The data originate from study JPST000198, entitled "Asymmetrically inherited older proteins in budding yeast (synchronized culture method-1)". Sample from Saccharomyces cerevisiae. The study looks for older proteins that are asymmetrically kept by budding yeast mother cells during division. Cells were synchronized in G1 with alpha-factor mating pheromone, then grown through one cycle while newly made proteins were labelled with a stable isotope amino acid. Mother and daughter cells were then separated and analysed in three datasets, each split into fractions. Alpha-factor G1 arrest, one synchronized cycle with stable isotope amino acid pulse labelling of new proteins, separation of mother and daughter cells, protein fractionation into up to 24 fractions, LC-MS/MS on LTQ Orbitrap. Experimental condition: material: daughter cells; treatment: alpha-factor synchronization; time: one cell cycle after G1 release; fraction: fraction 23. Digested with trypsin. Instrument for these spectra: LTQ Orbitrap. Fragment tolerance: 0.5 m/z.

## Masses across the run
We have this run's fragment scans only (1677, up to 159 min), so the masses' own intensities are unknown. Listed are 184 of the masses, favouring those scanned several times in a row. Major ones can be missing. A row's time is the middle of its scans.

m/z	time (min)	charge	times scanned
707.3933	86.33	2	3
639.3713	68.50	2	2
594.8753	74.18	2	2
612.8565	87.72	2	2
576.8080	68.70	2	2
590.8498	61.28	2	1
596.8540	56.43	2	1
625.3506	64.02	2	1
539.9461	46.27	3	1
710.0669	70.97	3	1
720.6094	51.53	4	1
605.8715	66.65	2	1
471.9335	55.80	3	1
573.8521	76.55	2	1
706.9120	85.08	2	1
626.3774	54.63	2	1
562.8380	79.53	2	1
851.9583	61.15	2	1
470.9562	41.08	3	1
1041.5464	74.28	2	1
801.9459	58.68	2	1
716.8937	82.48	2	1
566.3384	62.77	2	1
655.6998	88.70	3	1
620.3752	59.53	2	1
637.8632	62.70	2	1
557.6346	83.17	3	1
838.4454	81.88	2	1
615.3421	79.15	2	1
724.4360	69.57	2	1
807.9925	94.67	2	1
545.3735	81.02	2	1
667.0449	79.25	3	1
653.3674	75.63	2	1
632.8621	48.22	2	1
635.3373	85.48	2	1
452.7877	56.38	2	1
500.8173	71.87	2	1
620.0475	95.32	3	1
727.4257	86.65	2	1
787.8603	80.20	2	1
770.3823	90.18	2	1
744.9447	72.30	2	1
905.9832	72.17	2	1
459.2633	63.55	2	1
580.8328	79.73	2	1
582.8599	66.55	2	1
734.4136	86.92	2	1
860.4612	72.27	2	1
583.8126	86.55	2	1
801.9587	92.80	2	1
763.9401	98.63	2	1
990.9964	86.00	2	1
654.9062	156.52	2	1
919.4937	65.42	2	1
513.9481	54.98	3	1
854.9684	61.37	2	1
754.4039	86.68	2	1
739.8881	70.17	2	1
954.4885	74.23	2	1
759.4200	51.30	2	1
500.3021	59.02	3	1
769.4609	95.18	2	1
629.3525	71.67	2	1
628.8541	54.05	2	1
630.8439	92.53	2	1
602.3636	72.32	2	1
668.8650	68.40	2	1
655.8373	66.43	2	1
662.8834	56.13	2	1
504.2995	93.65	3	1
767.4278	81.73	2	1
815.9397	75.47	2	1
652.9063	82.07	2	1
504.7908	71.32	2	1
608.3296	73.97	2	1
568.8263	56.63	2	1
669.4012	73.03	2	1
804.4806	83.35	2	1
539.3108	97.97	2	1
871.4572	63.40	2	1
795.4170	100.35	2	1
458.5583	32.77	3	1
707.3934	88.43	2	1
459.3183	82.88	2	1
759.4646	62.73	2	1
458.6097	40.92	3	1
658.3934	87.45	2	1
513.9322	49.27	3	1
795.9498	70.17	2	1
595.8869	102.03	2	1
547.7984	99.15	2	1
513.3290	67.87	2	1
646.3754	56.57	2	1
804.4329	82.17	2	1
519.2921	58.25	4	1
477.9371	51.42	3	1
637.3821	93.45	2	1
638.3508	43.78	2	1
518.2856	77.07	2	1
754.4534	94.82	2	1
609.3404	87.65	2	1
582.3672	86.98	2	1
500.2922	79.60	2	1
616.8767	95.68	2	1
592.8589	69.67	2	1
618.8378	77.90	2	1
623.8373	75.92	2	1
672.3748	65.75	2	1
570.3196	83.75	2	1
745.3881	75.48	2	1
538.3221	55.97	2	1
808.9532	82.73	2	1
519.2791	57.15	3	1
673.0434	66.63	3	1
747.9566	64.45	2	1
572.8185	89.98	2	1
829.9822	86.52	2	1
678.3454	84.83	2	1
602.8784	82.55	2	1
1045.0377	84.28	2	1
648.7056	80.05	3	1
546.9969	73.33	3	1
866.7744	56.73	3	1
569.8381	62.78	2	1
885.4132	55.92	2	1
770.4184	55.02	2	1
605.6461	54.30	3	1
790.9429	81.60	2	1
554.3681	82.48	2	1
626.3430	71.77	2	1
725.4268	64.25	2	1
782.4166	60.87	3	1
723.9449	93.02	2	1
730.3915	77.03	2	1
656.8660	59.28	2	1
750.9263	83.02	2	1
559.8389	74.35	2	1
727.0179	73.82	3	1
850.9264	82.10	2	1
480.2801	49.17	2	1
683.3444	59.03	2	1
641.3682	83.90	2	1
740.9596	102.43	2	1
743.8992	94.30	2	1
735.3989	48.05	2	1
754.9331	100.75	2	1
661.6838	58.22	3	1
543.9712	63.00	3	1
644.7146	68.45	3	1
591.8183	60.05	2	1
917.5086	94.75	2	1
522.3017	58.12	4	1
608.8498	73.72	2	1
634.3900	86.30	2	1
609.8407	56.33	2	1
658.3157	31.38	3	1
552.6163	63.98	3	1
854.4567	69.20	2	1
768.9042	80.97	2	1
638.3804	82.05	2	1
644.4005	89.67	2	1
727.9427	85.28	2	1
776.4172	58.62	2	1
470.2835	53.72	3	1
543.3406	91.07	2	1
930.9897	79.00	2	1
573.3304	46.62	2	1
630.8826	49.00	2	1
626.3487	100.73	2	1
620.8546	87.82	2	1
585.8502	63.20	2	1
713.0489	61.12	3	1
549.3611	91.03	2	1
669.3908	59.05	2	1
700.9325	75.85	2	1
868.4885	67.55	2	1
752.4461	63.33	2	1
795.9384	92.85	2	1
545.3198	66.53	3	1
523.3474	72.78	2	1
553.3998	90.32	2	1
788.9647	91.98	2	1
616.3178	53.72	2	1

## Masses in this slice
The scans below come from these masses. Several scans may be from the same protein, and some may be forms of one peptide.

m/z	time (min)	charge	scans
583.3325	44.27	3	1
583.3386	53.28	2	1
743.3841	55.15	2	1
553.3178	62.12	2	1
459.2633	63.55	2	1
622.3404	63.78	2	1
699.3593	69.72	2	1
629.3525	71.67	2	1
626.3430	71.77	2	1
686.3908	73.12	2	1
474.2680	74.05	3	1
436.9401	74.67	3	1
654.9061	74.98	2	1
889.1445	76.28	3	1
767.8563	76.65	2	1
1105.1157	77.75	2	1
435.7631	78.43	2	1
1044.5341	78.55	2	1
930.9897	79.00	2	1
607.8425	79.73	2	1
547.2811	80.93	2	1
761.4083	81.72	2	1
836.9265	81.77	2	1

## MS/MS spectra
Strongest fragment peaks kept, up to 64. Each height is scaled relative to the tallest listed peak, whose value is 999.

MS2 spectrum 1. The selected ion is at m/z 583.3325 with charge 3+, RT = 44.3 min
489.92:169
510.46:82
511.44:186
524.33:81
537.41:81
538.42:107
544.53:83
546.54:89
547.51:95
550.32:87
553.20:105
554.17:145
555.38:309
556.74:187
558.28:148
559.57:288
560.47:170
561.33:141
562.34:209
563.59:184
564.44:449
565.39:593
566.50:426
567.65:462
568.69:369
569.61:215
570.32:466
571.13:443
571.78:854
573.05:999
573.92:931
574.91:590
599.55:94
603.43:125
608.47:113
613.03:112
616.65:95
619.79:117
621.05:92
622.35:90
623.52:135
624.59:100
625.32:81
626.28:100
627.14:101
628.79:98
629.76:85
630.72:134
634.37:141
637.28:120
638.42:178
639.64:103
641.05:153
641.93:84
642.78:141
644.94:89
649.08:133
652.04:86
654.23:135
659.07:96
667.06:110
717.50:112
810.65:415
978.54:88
Fragment ions:
| m/z | ion |
|---|---|
| 489.92 | y9++ |
| 524.33 | y4 |
| 563.59 | b11++ |
| 603.43 | y11++ |
| 613.03 | b12++ |
| 623.52 | y5 |
| 717.50 | y13++ |
| 810.65 | y15++ |
| 978.54 | y9 |
Top candidate: KGEVEVKPNGSVVIHR [90%]
Protein: MAP-homologous protein 1 (MHP1, P43638)

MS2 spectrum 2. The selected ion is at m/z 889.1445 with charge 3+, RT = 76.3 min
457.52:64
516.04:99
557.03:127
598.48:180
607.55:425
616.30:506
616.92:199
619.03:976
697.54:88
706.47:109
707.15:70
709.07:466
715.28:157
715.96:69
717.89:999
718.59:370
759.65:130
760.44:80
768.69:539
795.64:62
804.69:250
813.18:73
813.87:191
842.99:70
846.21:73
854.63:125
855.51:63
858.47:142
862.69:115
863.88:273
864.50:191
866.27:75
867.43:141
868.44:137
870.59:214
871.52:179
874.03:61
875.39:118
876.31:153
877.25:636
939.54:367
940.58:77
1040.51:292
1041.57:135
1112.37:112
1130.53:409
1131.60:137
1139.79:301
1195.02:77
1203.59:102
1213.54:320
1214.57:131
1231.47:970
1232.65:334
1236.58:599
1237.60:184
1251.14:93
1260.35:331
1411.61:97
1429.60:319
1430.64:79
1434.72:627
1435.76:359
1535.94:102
Fragment ions:
| m/z | ion |
|---|---|
| 616.30 | b12++ |
| 619.03 | y11++ |
| 706.47 | b14-H2O++ |
| 715.28 | b14++ |
| 717.89 | y13++ |
| 768.69 | y14++ |
| 813.87 | b16++ |
| 846.21 | y24+++ |
| 863.88 | b17++ |
| 939.54 | y8 |
| 940.58 | y8 M+1 |
| 1040.51 | y9 |
| 1041.57 | y9 M+1 |
| 1112.37 | b11-H2O |
| 1130.53 | b11 |
| 1131.60 | b11 M+1 |
| 1139.79 | b22++ |
| 1203.59 | b23++ |
| 1213.54 | b12-H2O |
| 1214.57 | b12-H2O M+1 |
| 1231.47 | b12 |
| 1232.65 | b12 M+1 |
| 1236.58 | y11 |
| 1237.60 | y11 M+1 |
| 1251.14 | b24-H2O++ |
| 1260.35 | b24++ |
| 1411.61 | b14-H2O |
| 1429.60 | b14 |
| 1430.64 | b14 M+1 |
| 1434.72 | y13 |
| 1435.76 | y13 M+1 |
| 1535.94 | y14 |
Top candidate: ERPSTANSSSITPTPVTPNNLIQIK [90%]
Protein: Suppressor of mar1-1 protein (SUM1, P46676)

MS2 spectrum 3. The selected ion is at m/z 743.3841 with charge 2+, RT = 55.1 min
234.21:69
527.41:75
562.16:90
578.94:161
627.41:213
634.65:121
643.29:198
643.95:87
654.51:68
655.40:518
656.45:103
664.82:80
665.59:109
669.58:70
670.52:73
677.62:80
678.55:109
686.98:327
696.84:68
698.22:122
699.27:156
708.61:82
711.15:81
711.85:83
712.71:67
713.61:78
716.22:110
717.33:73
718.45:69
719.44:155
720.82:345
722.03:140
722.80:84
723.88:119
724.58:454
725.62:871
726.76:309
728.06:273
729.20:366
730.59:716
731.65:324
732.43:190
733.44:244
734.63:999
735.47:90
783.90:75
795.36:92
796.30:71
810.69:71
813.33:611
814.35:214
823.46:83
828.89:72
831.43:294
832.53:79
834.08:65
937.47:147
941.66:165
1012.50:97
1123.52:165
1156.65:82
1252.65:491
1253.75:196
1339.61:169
Fragment ions:
| m/z | ion |
|---|---|
| 234.21 | y2 |
| 527.41 | b6-H2O |
| 578.94 | y11++ |
| 643.29 | y12++ |
| 655.40 | b7-H2O |
| 656.45 | b7-H2O M+1 |
| 670.52 | b13++ |
| 686.98 | y13++ |
| 699.27 | y6-NH3 |
| 716.22 | y6 |
| 734.63 | parent-H2O++ |
| 795.36 | y7-H2O |
| 813.33 | y7 |
| 814.35 | y7 M+1 |
| 941.66 | y8 |
| 1012.50 | y9 |
| 1156.65 | y11 |
| 1252.65 | b12 |
| 1253.75 | b12 M+1 |
| 1339.61 | b13 |
Top candidate: ISEGSAKPTFSFSK [99%]
Protein: Nucleoporin NUP1 (NUP1, P20676)

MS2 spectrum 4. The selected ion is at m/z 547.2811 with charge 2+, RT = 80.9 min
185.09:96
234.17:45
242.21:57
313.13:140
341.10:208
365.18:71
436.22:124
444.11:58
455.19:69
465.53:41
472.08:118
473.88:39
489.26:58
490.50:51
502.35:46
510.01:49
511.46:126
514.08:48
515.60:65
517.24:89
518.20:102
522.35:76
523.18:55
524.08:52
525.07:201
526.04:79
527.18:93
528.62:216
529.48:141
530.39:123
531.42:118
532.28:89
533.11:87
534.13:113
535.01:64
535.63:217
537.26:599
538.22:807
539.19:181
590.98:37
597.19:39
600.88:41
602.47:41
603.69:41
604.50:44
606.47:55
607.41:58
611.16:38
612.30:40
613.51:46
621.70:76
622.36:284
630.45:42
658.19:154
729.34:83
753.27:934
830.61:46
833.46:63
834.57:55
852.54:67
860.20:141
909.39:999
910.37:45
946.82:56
Fragment ions:
| m/z | ion |
|---|---|
| 185.09 | b2 |
| 234.17 | y2 |
| 242.21 | b3 |
| 313.13 | a4 |
| 341.10 | b4 |
| 365.18 | y3 |
| 436.22 | y4 |
| 472.08 | b5 |
| 538.22 | parent-H2O++ |
| 622.36 | y5 |
| 658.19 | b6 |
| 729.34 | b7 |
| 753.27 | y6 |
| 860.20 | b8 |
| 909.39 | y8 |
| 910.37 | y8 M+1 |
Top candidate: ALGVMWAMSK [99%]
Protein: Protein CAJ1 (CAJ1, P39101)

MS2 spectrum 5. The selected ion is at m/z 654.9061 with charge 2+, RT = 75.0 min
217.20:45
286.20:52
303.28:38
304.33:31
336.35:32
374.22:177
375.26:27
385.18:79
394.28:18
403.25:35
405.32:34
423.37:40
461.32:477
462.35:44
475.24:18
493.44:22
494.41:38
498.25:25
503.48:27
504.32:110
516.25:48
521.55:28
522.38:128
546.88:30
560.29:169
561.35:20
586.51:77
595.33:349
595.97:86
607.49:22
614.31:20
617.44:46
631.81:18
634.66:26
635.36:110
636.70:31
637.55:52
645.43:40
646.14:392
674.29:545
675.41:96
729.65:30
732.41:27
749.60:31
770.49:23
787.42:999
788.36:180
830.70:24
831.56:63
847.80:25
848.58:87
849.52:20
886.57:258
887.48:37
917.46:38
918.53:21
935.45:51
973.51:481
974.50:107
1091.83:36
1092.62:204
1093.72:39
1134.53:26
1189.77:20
Fragment ions:
| m/z | ion |
|---|---|
| 504.32 | y4-H2O |
| 522.38 | y4 |
| 617.44 | y5-H2O |
| 635.36 | y5 |
| 646.14 | parent-H2O++ |
| 674.29 | b5 |
| 675.41 | b5 M+1 |
| 770.49 | b6-NH3 |
| 787.42 | b6 |
| 788.36 | b6 M+1 |
Top candidate: RIKYLILDFK [65%]
Protein: Vacuolar basic amino acid transporter VSB1 (VSB1, P53273), if the peptide is right

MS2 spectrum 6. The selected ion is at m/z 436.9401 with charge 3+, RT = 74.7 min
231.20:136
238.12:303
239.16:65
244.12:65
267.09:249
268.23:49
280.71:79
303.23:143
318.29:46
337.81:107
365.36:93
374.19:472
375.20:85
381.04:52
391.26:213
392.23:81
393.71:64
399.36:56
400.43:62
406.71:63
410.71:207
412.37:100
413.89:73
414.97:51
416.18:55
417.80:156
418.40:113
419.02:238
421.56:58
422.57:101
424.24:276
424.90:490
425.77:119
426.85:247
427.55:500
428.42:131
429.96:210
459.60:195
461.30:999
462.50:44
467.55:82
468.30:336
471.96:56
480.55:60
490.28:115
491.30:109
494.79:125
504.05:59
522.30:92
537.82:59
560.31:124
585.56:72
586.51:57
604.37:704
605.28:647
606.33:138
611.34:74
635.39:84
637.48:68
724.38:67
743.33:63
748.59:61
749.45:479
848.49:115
Fragment ions:
| m/z | ion |
|---|---|
| 318.29 | y5++ |
| 337.81 | b5++ |
| 391.26 | y3-H2O |
| 522.30 | y4 |
| 635.39 | y5 |
| 748.59 | y6 |
Top candidate: RIKYLILDFK [85%]
Protein: Vacuolar basic amino acid transporter VSB1 (VSB1, P53273)

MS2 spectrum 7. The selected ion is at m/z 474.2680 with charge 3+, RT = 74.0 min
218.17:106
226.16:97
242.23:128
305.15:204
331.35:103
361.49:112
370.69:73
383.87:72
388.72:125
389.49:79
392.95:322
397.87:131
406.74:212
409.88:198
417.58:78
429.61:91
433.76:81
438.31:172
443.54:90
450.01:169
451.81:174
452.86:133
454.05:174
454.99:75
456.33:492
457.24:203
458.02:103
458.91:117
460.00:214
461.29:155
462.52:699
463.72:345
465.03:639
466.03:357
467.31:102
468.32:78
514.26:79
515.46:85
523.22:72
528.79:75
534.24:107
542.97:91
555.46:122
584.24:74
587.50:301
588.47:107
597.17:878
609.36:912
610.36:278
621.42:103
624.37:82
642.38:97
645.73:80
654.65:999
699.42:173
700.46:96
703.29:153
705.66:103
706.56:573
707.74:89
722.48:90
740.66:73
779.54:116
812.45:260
Fragment ions:
| m/z | ion |
|---|---|
| 218.17 | y2 |
| 331.35 | y3 |
| 406.74 | b8++ |
| 433.76 | y8++ |
| 461.29 | y4-NH3 |
| 555.46 | b5 |
| 597.17 | y11++ |
| 609.36 | y5 |
| 610.36 | y5 M+1 |
| 642.38 | b6 |
| 654.65 | y12++ |
| 699.42 | b7 |
| 700.46 | b7 M+1 |
| 722.48 | y6 |
| 779.54 | y7 |
| 812.45 | b8 |
Top candidate: LDKPTSGLMFLAK [99%]
Protein: Bifunctional protein RIB2 (RIB2, Q12362)

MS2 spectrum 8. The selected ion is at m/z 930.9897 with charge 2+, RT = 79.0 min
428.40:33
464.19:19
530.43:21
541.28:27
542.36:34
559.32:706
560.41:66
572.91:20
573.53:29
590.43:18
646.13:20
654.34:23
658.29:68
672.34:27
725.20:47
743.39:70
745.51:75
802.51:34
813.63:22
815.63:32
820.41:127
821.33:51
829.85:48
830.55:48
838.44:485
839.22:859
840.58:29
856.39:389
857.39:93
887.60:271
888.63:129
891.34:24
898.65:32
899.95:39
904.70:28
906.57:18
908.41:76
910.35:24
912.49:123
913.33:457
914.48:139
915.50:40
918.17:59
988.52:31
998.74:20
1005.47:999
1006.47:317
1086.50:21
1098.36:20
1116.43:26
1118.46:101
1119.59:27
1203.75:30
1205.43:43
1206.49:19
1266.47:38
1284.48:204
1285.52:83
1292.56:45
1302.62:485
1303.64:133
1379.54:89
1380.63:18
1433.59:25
Fragment ions:
| m/z | ion |
|---|---|
| 464.19 | b5-H2O |
| 559.32 | y5 |
| 560.41 | y5 M+1 |
| 658.29 | y6 |
| 743.39 | b8 |
| 838.44 | b9-H2O |
| 839.22 | y16++ |
| 856.39 | b9 |
| 857.39 | b9 M+1 |
| 891.34 | y8-NH3 |
| 908.41 | y8 |
| 988.52 | y9-NH3 |
| 1005.47 | y9 |
| 1006.47 | y9 M+1 |
| 1116.43 | b11 |
| 1118.46 | y10 |
| 1119.59 | y10 M+1 |
| 1292.56 | y12 |
| 1302.62 | b13 |
| 1303.64 | b13 M+1 |
| 1379.54 | y13 |
| 1380.63 | y13 M+1 |
Top candidate: AIPSLSSSIPYSVPNSNK [99%]
Protein: Nitrogen permease reactivator protein (NPR1, P22211)

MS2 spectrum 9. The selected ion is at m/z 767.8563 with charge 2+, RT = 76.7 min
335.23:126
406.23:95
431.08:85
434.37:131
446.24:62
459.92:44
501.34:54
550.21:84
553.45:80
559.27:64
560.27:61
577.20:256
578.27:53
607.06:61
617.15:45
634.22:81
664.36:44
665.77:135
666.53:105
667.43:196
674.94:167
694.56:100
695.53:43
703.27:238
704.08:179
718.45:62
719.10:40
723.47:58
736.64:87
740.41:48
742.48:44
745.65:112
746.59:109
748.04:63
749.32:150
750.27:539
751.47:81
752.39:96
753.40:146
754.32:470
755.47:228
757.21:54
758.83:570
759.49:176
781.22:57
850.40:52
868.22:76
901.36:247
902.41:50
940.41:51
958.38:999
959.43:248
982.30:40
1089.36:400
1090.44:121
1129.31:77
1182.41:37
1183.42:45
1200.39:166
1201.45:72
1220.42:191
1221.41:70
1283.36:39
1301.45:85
Fragment ions:
| m/z | ion |
|---|---|
| 335.23 | y3 |
| 406.23 | y4 |
| 446.24 | b4 |
| 553.45 | y5 |
| 559.27 | b5-H2O |
| 577.20 | b5 |
| 578.27 | b5 M+1 |
| 617.15 | b6-NH3 |
| 634.22 | b6 |
| 667.43 | y6 |
| 674.94 | y12++ |
| 718.45 | y13++ |
| 754.32 | y7 |
| 755.47 | y7 M+1 |
| 758.83 | parent-H2O++ |
| 781.22 | b7 |
| 850.40 | b8-H2O |
| 868.22 | b8 |
| 901.36 | y8 |
| 902.41 | y8 M+1 |
| 940.41 | y9-H2O |
| 958.38 | y9 |
| 959.43 | y9 M+1 |
| 982.30 | b9 |
| 1089.36 | y10 |
| 1090.44 | y10 M+1 |
| 1129.31 | b10 |
| 1182.41 | b11-H2O |
| 1183.42 | b11-NH3 |
| 1200.39 | b11 |
| 1201.45 | b11 M+1 |
| 1220.42 | y11 |
| 1221.41 | y11 M+1 |
| 1283.36 | b12-H2O |
| 1301.45 | b12 |
Top candidate: VSQMMGFSNFATSK [99%]
Protein: 23 kDa U4/U6.U5 small nuclear ribonucleoprotein component (SNU23, Q12368)

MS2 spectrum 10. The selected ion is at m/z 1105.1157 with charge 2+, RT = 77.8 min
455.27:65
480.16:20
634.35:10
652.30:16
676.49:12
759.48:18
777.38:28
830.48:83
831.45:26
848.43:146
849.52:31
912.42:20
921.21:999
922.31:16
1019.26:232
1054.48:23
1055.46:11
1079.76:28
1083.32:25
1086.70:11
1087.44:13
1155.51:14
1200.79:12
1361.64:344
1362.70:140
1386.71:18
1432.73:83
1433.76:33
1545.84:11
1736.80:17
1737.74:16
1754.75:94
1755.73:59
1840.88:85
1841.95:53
Fragment ions:
| m/z | ion |
|---|---|
| 455.27 | y4 |
| 777.38 | b8 |
| 830.48 | b9-H2O |
| 831.45 | b9-H2O M+1 |
| 848.43 | b9 |
| 849.52 | b9 M+1 |
| 921.21 | y18++ |
| 1019.26 | y20++ |
| 1054.48 | y10 |
| 1055.46 | y10 M+1 |
| 1361.64 | y13 |
| 1362.70 | y13 M+1 |
| 1432.73 | y14 |
| 1433.76 | y14 M+1 |
| 1545.84 | y15 |
| 1754.75 | b18 |
| 1755.73 | b18 M+1 |
| 1840.88 | y18 |
| 1841.95 | y18 M+1 |
Top candidate: ATPVPPTLAPPLPNTTSVPPNK [90%]
Protein: Verprolin (VRP1, P37370)

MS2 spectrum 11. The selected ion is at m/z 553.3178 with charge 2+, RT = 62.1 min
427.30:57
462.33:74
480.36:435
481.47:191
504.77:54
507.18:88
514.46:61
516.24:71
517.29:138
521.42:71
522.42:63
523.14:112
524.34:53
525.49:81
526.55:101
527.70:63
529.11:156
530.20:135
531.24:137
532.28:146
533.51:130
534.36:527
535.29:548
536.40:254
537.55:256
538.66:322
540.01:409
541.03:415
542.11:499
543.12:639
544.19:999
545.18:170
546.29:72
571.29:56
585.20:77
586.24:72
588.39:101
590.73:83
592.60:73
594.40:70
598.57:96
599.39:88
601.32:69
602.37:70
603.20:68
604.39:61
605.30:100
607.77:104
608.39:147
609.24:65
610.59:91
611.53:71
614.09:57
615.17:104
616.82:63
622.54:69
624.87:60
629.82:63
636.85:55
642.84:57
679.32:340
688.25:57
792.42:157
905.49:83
Fragment ions:
| m/z | ion |
|---|---|
| 427.30 | b4 |
| 480.36 | b5-H2O |
| 481.47 | b5-H2O M+1 |
| 507.18 | y4 |
| 544.19 | parent-H2O++ |
| 608.39 | y5 |
| 609.24 | y5 M+1 |
| 679.32 | y6 |
| 792.42 | y7 |
| 905.49 | y8 |
Top candidate: ISIIATTQMK [98%]
Protein: Kelch repeat-containing protein 1 (KEL1, P38853)

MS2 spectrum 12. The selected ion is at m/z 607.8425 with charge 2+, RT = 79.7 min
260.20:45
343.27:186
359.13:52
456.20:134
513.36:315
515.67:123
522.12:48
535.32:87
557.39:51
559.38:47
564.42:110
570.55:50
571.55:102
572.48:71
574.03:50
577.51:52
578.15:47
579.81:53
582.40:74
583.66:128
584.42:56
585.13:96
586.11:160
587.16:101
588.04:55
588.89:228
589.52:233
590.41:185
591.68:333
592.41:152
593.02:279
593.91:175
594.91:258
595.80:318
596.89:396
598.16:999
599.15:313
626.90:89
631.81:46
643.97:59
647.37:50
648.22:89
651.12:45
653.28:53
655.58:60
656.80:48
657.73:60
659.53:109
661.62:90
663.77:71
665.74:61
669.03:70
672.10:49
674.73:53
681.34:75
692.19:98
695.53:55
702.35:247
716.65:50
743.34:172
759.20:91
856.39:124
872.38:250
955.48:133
Fragment ions:
| m/z | ion |
|---|---|
| 343.27 | y3 |
| 359.13 | b3 |
| 456.20 | y4 |
| 513.36 | y5 |
| 585.13 | b5-H2O |
| 702.35 | b6 |
| 743.34 | y7 |
| 759.20 | b7 |
| 856.39 | y8 |
| 872.38 | b8 |
| 955.48 | y9 |
Top candidate: VC(+57.02)VIMVGLPAR [99%]
Protein: Fructose-2,6-bisphosphatase (FBP26, P32604)

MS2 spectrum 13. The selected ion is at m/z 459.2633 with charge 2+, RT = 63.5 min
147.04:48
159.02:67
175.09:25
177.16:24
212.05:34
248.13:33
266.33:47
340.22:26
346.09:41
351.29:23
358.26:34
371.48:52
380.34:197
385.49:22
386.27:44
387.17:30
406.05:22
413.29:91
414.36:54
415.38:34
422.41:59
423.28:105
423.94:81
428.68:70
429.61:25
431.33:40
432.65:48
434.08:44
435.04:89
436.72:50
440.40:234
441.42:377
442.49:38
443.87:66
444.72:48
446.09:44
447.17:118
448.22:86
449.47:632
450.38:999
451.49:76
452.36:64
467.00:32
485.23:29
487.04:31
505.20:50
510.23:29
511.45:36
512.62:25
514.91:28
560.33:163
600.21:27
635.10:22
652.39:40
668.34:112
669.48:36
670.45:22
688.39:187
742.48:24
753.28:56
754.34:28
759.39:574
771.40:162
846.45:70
Fragment ions:
| m/z | ion |
|---|---|
| 147.04 | y1 |
| 159.02 | b2 |
| 340.22 | b4-H2O |
| 358.26 | b4 |
| 380.34 | y6++ |
| 423.94 | y7++ |
| 450.38 | parent-H2O++ |
| 560.33 | y4 |
| 742.48 | y6-NH3 |
| 753.28 | b7-H2O |
| 759.39 | y6 |
| 771.40 | b7 |
| 846.45 | y7 |
Top candidate: ASKAYLHK [30%]
Protein: Serine/threonine-protein kinase KIN2 (KIN2, P13186), if the peptide is right

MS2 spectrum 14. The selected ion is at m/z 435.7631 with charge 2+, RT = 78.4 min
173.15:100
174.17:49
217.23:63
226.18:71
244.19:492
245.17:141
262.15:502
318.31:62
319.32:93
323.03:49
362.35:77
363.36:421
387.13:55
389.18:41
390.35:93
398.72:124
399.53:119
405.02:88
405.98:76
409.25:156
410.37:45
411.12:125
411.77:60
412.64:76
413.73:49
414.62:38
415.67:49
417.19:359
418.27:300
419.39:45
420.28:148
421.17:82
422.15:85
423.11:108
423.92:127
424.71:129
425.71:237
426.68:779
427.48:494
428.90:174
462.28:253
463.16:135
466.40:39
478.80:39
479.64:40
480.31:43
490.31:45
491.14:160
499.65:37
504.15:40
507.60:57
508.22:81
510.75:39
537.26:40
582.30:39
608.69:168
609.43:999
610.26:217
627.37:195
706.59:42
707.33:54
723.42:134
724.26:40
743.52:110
Fragment ions:
| m/z | ion |
|---|---|
| 244.19 | b2-H2O |
| 262.15 | b2 |
| 362.35 | y6++ |
| 363.36 | y3 |
| 409.25 | b3 |
| 410.37 | b3 M+1 |
| 426.68 | parent-H2O++ |
| 462.28 | y4 |
| 480.31 | a4 |
| 490.31 | b4-H2O |
| 508.22 | b4 |
| 609.43 | y5 |
| 610.26 | y5 M+1 |
| 723.42 | y6 |
| 724.26 | y6 M+1 |
Top candidate: FNFVLPK(+6.02) [95%]
Protein: Acetolactate synthase catalytic subunit, mitochondrial (ILV2, P07342)

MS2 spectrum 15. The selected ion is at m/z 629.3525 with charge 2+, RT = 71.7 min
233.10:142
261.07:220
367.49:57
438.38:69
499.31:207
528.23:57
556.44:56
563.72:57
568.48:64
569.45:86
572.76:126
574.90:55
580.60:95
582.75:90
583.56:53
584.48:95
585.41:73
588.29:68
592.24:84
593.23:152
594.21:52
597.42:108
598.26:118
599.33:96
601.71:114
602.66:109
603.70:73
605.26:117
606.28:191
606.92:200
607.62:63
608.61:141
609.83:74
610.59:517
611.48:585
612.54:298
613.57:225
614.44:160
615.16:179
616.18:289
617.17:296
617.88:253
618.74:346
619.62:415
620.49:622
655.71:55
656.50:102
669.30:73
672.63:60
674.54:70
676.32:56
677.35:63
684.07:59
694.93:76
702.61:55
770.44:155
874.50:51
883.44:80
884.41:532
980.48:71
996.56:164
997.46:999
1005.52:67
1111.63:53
Fragment ions:
| m/z | ion |
|---|---|
| 233.10 | a2 |
| 261.07 | b2 |
| 438.38 | y4 |
| 499.31 | y9++ |
| 569.45 | y5 |
| 572.76 | y10++ |
| 620.49 | parent-H2O++ |
| 656.50 | y6 |
| 770.44 | y7 |
| 874.50 | b8-NH3 |
| 884.41 | y8 |
| 980.48 | y9-NH3 |
| 997.46 | y9 |
Top candidate: IFINNSMATLK(+6.02) [99%]
Protein: Transcriptional regulatory protein RCO1 (RCO1, Q04779)

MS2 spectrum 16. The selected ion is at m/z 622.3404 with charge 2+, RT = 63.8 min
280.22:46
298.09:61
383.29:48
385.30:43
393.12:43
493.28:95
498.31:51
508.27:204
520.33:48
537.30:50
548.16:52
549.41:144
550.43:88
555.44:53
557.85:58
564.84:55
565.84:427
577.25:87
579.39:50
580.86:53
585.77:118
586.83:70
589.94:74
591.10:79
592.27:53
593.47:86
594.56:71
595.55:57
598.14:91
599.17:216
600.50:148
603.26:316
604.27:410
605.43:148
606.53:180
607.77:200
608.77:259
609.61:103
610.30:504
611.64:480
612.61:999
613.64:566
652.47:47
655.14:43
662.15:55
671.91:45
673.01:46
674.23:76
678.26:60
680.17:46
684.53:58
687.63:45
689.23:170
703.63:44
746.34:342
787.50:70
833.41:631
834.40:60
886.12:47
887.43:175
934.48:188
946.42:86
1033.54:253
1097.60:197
Fragment ions:
| m/z | ion |
|---|---|
| 280.22 | b3-H2O |
| 298.09 | b3 |
| 383.29 | a4 |
| 493.28 | y4 |
| 498.31 | b5 |
| 508.27 | y10-H2O++ |
| 537.30 | b6-H2O |
| 555.44 | b6 |
| 565.84 | y11++ |
| 592.27 | y5 |
| 652.47 | b7 |
| 689.23 | y6 |
| 746.34 | y7 |
| 833.41 | y8 |
| 834.40 | y8 M+1 |
| 946.42 | y9 |
| 1033.54 | y10 |
| 1097.60 | b11 |
Top candidate: LPSISGPVSC(+57.02)VK [99%]
Protein: SAGA complex subunit SPT8 (SPT8, P38915)

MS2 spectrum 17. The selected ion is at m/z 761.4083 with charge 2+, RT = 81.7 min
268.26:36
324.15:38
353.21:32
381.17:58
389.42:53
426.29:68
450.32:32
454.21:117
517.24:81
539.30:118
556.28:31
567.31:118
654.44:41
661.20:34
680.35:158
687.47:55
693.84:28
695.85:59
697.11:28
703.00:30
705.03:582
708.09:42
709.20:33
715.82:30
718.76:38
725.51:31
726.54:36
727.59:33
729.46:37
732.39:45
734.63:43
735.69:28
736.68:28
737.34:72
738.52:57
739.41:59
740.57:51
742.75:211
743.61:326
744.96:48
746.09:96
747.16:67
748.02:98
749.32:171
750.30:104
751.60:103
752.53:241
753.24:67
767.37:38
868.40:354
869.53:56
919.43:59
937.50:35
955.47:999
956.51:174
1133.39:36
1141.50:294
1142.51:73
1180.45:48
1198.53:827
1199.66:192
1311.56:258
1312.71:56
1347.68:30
Fragment ions:
| m/z | ion |
|---|---|
| 324.15 | b3 |
| 353.21 | a4 |
| 381.17 | b4 |
| 517.24 | y4 |
| 539.30 | a5 |
| 567.31 | b5 |
| 654.44 | b6 |
| 680.35 | y5 |
| 705.03 | y12++ |
| 737.34 | b7-H2O |
| 749.32 | y6-H2O |
| 752.53 | parent-H2O++ |
| 767.37 | y6 |
| 868.40 | y7 |
| 869.53 | y7 M+1 |
| 937.50 | y8-H2O |
| 955.47 | y8 |
| 956.51 | y8 M+1 |
| 1133.39 | b10 |
| 1141.50 | y9 |
| 1142.51 | y9 M+1 |
| 1180.45 | y10-H2O |
| 1198.53 | y10 |
| 1199.66 | y10 M+1 |
| 1311.56 | y11 |
| 1312.71 | y11 M+1 |
| 1347.68 | b12 |
Top candidate: LPIGWSTSYQTLR [99%]
Protein: Minichromosome maintenance protein 5 (MCM5, P29496)

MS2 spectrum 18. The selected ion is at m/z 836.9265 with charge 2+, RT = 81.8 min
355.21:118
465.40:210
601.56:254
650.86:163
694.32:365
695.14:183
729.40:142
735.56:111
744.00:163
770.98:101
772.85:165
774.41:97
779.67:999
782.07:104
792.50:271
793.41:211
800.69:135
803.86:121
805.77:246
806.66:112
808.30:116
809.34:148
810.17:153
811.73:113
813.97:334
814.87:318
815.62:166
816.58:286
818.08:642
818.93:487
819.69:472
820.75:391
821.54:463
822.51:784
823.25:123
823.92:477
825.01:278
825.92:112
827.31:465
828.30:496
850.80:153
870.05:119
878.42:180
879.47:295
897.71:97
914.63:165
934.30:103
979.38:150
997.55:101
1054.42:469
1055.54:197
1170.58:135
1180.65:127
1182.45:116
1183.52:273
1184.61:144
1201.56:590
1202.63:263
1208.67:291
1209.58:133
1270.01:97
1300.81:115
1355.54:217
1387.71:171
Fragment ions:
| m/z | ion |
|---|---|
| 355.21 | b4-H2O |
| 465.40 | y5 |
| 601.56 | y11++ |
| 650.86 | y12++ |
| 694.32 | y7 |
| 695.14 | y7 M+1 |
| 744.00 | y14++ |
| 779.67 | y15++ |
| 823.25 | b8 |
| 828.30 | parent-H2O++ |
| 979.38 | b9 |
| 997.55 | y9 |
| 1054.42 | y10 |
| 1055.54 | y10 M+1 |
| 1183.52 | y11-H2O |
| 1184.61 | y11-H2O M+1 |
| 1201.56 | y11 |
| 1202.63 | y11 M+1 |
| 1208.67 | b11 |
| 1209.58 | b11 M+1 |
| 1300.81 | y12 |
| 1355.54 | b12 |
| 1387.71 | y13 |
Top candidate: DAVSVFGFRTQFGGGK [99%]
Protein: Small ribosomal subunit protein eS24A (RPS24A, P0CX31)

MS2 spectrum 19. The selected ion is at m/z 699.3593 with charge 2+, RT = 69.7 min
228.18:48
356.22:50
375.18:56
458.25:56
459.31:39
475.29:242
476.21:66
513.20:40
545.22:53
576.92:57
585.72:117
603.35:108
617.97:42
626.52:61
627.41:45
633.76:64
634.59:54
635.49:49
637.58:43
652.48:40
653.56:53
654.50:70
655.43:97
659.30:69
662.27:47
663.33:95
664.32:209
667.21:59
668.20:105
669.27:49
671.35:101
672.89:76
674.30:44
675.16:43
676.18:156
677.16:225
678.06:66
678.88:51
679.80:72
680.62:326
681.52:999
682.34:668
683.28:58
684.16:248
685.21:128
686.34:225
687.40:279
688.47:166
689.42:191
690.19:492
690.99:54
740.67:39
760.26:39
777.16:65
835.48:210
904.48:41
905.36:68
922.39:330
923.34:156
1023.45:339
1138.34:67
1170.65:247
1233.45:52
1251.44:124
Fragment ions:
| m/z | ion |
|---|---|
| 228.18 | b2 |
| 375.18 | b3 |
| 475.29 | y4 |
| 545.22 | b5-H2O |
| 585.72 | y10++ |
| 603.35 | y5 |
| 676.18 | b6-H2O |
| 677.16 | b6-NH3 |
| 678.06 | b6-NH3 M+1 |
| 686.34 | y6-H2O |
| 687.40 | y6-NH3 |
| 690.19 | parent-H2O++ |
| 835.48 | y7 |
| 904.48 | y8-H2O |
| 922.39 | y8 |
| 1023.45 | y9 |
| 1138.34 | b10 |
| 1170.65 | y10 |
| 1233.45 | b11-H2O |
| 1251.44 | b11 |
Top candidate: INFTSMTQSQIK [99%]
Protein: Postreplication repair E3 ubiquitin-protein ligase RAD18 (RAD18, P10862)

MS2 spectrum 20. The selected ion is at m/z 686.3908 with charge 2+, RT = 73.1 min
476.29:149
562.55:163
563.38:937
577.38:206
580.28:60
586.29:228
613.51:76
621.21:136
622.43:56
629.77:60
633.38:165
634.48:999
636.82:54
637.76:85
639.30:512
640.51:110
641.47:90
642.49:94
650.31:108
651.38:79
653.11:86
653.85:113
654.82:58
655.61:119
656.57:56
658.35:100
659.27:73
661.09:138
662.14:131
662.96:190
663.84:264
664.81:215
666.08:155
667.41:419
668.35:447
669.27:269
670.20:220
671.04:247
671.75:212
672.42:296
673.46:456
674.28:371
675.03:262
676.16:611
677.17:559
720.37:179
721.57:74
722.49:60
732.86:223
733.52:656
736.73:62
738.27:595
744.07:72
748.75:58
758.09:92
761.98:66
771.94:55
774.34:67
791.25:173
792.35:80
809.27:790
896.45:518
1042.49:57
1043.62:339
Fragment ions:
| m/z | ion |
|---|---|
| 476.29 | b4 |
| 563.38 | y5 |
| 586.29 | y10++ |
| 621.21 | b5-H2O |
| 634.48 | y6 |
| 636.82 | y11++ |
| 639.30 | b5 |
| 720.37 | b6-H2O |
| 721.57 | b6-H2O M+1 |
| 733.52 | y7 |
| 738.27 | b6 |
| 809.27 | b7 |
| 896.45 | y8 |
| 1043.62 | y9 |
Top candidate: VTQFYVAPTALR(+6.02) [99%]
Protein: Acetyl-coenzyme A synthetase 1 (ACS1, Q01574)

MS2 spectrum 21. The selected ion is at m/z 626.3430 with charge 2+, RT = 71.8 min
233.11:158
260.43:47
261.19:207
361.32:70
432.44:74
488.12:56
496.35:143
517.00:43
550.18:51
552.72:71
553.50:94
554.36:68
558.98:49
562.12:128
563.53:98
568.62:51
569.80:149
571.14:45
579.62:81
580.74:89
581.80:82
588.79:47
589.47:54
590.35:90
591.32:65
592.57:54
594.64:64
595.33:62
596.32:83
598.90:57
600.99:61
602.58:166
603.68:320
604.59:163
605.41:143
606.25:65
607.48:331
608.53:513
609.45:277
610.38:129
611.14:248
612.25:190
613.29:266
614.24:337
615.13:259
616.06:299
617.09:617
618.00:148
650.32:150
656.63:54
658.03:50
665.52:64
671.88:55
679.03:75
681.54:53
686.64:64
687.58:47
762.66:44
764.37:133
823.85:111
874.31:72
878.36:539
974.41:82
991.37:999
Compared with scan 15, the neutral mass is about 6.02 Da lighter. Shared peaks include that scan's b2. Shifted by that mass: that scan's y4 to 432.44, y5 to 563.53, y6 to 650.32, y7 to 764.37, y8 to 878.36.
Fragment ions:
| m/z | ion |
|---|---|
| 233.11 | a2 |
| 261.19 | b2 |
| 361.32 | y3 |
| 432.44 | y4 |
| 488.12 | b4 |
| 496.35 | y9++ |
| 563.53 | y5 |
| 569.80 | y10++ |
| 617.09 | parent-H2O++ |
| 650.32 | y6 |
| 764.37 | y7 |
| 874.31 | b8-NH3 |
| 878.36 | y8 |
| 974.41 | b9-H2O or y9-NH3 |
| 991.37 | y9 |
Top candidate: IFINNSMATLK [99%]
Protein: Transcriptional regulatory protein RCO1 (RCO1, Q04779)

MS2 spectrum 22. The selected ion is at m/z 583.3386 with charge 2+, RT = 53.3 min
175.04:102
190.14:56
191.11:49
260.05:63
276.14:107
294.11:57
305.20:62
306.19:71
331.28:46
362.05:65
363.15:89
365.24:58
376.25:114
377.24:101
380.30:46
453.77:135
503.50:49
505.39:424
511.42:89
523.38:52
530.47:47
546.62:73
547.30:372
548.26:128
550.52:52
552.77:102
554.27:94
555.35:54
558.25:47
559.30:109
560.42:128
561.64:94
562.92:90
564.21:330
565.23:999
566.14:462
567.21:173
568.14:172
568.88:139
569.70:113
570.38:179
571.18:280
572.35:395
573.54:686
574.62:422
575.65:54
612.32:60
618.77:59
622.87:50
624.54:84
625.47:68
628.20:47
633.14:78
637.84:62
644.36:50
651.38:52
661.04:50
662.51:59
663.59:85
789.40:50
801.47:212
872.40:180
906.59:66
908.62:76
Fragment ions:
| m/z | ion |
|---|---|
| 260.05 | y2 |
| 276.14 | b3-H2O |
| 294.11 | b3 |
| 365.24 | b4 |
| 453.77 | b10++ |
| 505.39 | y10++ |
| 573.54 | y5 |
| 801.47 | y8 or b9-H2O |
| 872.40 | y9 |
| 906.59 | b10 |
Top candidate: GVHAGGNLISLK [90%]
Protein: tRNA pseudouridine synthase 1 (PUS1, Q12211)

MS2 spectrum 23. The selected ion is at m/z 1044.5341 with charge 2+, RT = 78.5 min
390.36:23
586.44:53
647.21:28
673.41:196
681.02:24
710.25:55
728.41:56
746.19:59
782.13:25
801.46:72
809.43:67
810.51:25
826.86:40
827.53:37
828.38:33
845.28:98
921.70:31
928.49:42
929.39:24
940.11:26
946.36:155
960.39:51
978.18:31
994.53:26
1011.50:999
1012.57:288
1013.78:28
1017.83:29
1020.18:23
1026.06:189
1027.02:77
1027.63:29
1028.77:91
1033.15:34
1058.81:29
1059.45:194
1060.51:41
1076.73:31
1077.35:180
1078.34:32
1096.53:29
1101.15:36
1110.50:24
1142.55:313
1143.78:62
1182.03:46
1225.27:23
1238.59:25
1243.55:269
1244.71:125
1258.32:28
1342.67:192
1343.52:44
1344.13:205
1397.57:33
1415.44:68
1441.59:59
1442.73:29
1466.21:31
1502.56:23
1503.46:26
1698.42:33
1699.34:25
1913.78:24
Fragment ions:
| m/z | ion |
|---|---|
| 390.36 | y3 |
| 586.44 | y5 |
| 647.21 | b7 |
| 673.41 | y6 |
| 728.41 | b8-H2O |
| 746.19 | b8 |
| 801.46 | y7 |
| 845.28 | b9 |
| 928.49 | b10-H2O |
| 929.39 | b10-H2O M+1 |
| 946.36 | b10 |
| 994.53 | y9-NH3 |
| 1011.50 | y9 |
| 1012.57 | y9 M+1 |
| 1059.45 | b11-H2O |
| 1060.51 | b11-H2O M+1 |
| 1077.35 | b11 |
| 1078.34 | b11 M+1 |
| 1142.55 | y10 |
| 1243.55 | y11 |
| 1244.71 | y11 M+1 |
| 1342.67 | y12 |
| 1343.52 | y12 M+1 |
| 1397.57 | b14-H2O |
| 1415.44 | b14 |
| 1441.59 | y13 |
| 1442.73 | y13 M+1 |
| 1502.56 | b15 |
| 1503.46 | b15 M+1 |
Top candidate: GVC(+57.02)ASTAVVTMPLQSPVTNR [99%]
Protein: Biotin--protein ligase (BPL1, P48445)

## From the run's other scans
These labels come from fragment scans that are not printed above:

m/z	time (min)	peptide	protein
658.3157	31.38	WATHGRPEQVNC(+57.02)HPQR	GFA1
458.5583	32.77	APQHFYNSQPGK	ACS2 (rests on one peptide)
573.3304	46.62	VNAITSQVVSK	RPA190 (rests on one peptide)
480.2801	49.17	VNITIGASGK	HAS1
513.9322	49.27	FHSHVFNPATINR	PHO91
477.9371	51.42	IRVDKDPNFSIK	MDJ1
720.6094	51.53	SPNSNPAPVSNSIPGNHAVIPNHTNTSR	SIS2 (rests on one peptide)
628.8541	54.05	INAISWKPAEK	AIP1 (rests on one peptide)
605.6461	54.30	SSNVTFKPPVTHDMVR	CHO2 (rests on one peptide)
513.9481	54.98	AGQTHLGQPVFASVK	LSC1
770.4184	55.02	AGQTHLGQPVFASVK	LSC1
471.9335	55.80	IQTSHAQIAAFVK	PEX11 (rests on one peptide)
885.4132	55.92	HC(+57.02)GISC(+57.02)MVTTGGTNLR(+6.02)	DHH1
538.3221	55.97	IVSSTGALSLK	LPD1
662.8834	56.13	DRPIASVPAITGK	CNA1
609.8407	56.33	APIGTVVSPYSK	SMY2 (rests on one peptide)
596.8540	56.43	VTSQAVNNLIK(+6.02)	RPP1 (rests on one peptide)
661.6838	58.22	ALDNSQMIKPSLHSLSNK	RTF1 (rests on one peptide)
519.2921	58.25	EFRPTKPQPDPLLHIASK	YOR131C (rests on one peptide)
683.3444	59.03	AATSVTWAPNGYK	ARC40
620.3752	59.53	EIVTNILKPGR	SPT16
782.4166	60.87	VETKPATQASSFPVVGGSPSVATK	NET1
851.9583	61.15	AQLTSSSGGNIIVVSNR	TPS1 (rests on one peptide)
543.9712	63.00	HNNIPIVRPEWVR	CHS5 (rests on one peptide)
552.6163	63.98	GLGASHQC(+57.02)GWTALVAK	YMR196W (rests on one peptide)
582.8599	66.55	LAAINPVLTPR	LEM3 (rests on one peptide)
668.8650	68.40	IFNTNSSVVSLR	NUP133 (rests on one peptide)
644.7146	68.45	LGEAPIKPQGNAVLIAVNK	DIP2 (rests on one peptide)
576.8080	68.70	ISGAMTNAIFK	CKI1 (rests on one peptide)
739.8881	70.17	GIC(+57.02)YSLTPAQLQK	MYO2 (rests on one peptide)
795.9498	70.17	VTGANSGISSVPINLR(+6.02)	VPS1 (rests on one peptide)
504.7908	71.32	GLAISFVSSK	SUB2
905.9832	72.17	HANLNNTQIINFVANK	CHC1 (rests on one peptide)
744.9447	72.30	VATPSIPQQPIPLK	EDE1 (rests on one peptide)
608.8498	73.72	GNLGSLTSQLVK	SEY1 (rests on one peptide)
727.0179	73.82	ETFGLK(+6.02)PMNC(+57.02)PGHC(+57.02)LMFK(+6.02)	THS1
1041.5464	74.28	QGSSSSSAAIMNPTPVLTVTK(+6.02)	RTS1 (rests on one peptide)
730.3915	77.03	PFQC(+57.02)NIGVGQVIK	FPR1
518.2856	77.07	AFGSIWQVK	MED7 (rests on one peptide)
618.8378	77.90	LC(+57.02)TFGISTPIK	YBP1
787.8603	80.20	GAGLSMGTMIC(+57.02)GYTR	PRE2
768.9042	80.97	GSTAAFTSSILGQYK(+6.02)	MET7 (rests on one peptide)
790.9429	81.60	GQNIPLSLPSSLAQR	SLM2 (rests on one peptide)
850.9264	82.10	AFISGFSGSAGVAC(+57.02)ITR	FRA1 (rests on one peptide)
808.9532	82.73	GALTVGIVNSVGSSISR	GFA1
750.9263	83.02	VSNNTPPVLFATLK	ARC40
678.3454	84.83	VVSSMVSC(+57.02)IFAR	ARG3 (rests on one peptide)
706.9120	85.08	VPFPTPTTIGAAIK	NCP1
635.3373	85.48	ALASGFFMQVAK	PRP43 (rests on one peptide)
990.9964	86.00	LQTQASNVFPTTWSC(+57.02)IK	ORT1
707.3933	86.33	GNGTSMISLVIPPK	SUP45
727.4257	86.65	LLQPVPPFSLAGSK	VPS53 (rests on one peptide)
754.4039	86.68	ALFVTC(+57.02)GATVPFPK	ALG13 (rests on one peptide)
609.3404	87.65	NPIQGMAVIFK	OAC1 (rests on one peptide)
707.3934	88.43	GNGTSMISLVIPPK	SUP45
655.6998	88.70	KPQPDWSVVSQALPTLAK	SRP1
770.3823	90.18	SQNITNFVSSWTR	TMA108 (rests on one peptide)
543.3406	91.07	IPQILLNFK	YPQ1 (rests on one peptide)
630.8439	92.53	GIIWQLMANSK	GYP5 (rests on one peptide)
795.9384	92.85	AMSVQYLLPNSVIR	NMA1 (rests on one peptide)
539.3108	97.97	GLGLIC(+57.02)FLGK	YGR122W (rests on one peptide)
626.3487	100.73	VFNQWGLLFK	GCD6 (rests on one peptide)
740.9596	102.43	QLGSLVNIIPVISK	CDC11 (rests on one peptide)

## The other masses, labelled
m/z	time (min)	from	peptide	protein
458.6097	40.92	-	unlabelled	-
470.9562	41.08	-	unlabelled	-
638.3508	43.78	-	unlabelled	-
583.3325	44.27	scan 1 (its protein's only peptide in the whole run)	KGEVEVKPNGSVVIHR	MHP1 (rests on one peptide)
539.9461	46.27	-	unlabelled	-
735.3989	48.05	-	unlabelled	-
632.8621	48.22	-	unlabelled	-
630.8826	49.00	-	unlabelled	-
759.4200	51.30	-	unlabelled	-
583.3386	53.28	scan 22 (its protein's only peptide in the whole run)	GVHAGGNLISLK	PUS1 (rests on one peptide)
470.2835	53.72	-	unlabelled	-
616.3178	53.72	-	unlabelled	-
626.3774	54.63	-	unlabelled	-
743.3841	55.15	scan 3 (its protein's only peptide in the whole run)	ISEGSAKPTFSFSK	NUP1 (rests on one peptide)
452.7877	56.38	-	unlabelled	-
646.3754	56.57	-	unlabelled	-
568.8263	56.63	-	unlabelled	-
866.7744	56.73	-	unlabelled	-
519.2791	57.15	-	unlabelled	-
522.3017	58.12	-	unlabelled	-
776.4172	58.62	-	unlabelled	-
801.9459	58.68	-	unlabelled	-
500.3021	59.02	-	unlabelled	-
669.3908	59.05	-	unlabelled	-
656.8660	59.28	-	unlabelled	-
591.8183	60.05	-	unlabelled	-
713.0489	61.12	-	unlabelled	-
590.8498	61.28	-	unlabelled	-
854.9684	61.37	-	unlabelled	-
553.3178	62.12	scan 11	ISIIATTQMK	KEL1
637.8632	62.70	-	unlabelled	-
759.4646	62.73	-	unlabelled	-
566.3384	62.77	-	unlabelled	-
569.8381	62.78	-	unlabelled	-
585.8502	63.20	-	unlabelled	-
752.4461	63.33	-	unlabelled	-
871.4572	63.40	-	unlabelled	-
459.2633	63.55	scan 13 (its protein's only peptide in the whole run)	ASKAYLHK (only a guess)	KIN2, if the peptide is right (rests on one peptide)
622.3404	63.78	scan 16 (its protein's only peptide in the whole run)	LPSISGPVSC(+57.02)VK	SPT8 (rests on one peptide)
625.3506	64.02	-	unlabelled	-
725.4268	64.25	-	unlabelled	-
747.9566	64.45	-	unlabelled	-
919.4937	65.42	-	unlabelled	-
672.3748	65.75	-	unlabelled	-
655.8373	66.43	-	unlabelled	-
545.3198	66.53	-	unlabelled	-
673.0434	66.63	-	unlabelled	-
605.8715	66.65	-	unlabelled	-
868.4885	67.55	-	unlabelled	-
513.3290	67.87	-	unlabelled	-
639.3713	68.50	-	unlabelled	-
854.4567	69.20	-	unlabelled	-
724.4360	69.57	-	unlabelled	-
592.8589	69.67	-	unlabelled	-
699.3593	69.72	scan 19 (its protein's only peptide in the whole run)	INFTSMTQSQIK	RAD18 (rests on one peptide)
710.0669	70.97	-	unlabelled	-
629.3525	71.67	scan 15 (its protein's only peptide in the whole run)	IFINNSMATLK(+6.02)	RCO1 (rests on one peptide)
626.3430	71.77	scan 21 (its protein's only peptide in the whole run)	IFINNSMATLK	RCO1 (rests on one peptide)
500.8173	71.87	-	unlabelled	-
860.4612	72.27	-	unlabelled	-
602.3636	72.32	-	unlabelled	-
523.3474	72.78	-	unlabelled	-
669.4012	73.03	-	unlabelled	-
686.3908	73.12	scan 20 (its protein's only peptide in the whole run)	VTQFYVAPTALR(+6.02)	ACS1 (rests on one peptide)
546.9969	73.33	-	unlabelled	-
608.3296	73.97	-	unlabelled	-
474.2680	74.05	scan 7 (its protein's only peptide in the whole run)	LDKPTSGLMFLAK	RIB2 (rests on one peptide)
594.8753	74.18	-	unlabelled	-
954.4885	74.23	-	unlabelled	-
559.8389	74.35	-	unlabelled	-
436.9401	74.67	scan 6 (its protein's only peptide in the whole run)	RIKYLILDFK	VSB1 (rests on one peptide)
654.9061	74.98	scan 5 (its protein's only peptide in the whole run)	RIKYLILDFK (uncertain)	VSB1, if the peptide is right (rests on one peptide)
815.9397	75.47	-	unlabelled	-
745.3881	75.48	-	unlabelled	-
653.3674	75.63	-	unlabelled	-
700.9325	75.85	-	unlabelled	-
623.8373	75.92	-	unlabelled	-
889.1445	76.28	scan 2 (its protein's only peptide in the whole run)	ERPSTANSSSITPTPVTPNNLIQIK	SUM1 (rests on one peptide)
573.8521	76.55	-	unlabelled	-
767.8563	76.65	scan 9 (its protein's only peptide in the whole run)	VSQMMGFSNFATSK	SNU23 (rests on one peptide)
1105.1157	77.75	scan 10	ATPVPPTLAPPLPNTTSVPPNK	VRP1
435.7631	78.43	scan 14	FNFVLPK(+6.02)	ILV2
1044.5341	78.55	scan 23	GVC(+57.02)ASTAVVTMPLQSPVTNR	BPL1
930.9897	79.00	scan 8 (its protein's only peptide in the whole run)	AIPSLSSSIPYSVPNSNK	NPR1 (rests on one peptide)
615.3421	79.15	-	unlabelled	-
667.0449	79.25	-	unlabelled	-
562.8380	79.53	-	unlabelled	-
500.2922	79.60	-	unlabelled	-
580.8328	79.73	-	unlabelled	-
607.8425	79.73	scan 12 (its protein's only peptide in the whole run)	VC(+57.02)VIMVGLPAR	FBP26 (rests on one peptide)
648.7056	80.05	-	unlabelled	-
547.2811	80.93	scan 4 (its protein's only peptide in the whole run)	ALGVMWAMSK	CAJ1 (rests on one peptide)
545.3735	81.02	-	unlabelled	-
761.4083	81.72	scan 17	LPIGWSTSYQTLR	MCM5
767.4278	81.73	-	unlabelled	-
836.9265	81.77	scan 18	DAVSVFGFRTQFGGGK	RPS24A
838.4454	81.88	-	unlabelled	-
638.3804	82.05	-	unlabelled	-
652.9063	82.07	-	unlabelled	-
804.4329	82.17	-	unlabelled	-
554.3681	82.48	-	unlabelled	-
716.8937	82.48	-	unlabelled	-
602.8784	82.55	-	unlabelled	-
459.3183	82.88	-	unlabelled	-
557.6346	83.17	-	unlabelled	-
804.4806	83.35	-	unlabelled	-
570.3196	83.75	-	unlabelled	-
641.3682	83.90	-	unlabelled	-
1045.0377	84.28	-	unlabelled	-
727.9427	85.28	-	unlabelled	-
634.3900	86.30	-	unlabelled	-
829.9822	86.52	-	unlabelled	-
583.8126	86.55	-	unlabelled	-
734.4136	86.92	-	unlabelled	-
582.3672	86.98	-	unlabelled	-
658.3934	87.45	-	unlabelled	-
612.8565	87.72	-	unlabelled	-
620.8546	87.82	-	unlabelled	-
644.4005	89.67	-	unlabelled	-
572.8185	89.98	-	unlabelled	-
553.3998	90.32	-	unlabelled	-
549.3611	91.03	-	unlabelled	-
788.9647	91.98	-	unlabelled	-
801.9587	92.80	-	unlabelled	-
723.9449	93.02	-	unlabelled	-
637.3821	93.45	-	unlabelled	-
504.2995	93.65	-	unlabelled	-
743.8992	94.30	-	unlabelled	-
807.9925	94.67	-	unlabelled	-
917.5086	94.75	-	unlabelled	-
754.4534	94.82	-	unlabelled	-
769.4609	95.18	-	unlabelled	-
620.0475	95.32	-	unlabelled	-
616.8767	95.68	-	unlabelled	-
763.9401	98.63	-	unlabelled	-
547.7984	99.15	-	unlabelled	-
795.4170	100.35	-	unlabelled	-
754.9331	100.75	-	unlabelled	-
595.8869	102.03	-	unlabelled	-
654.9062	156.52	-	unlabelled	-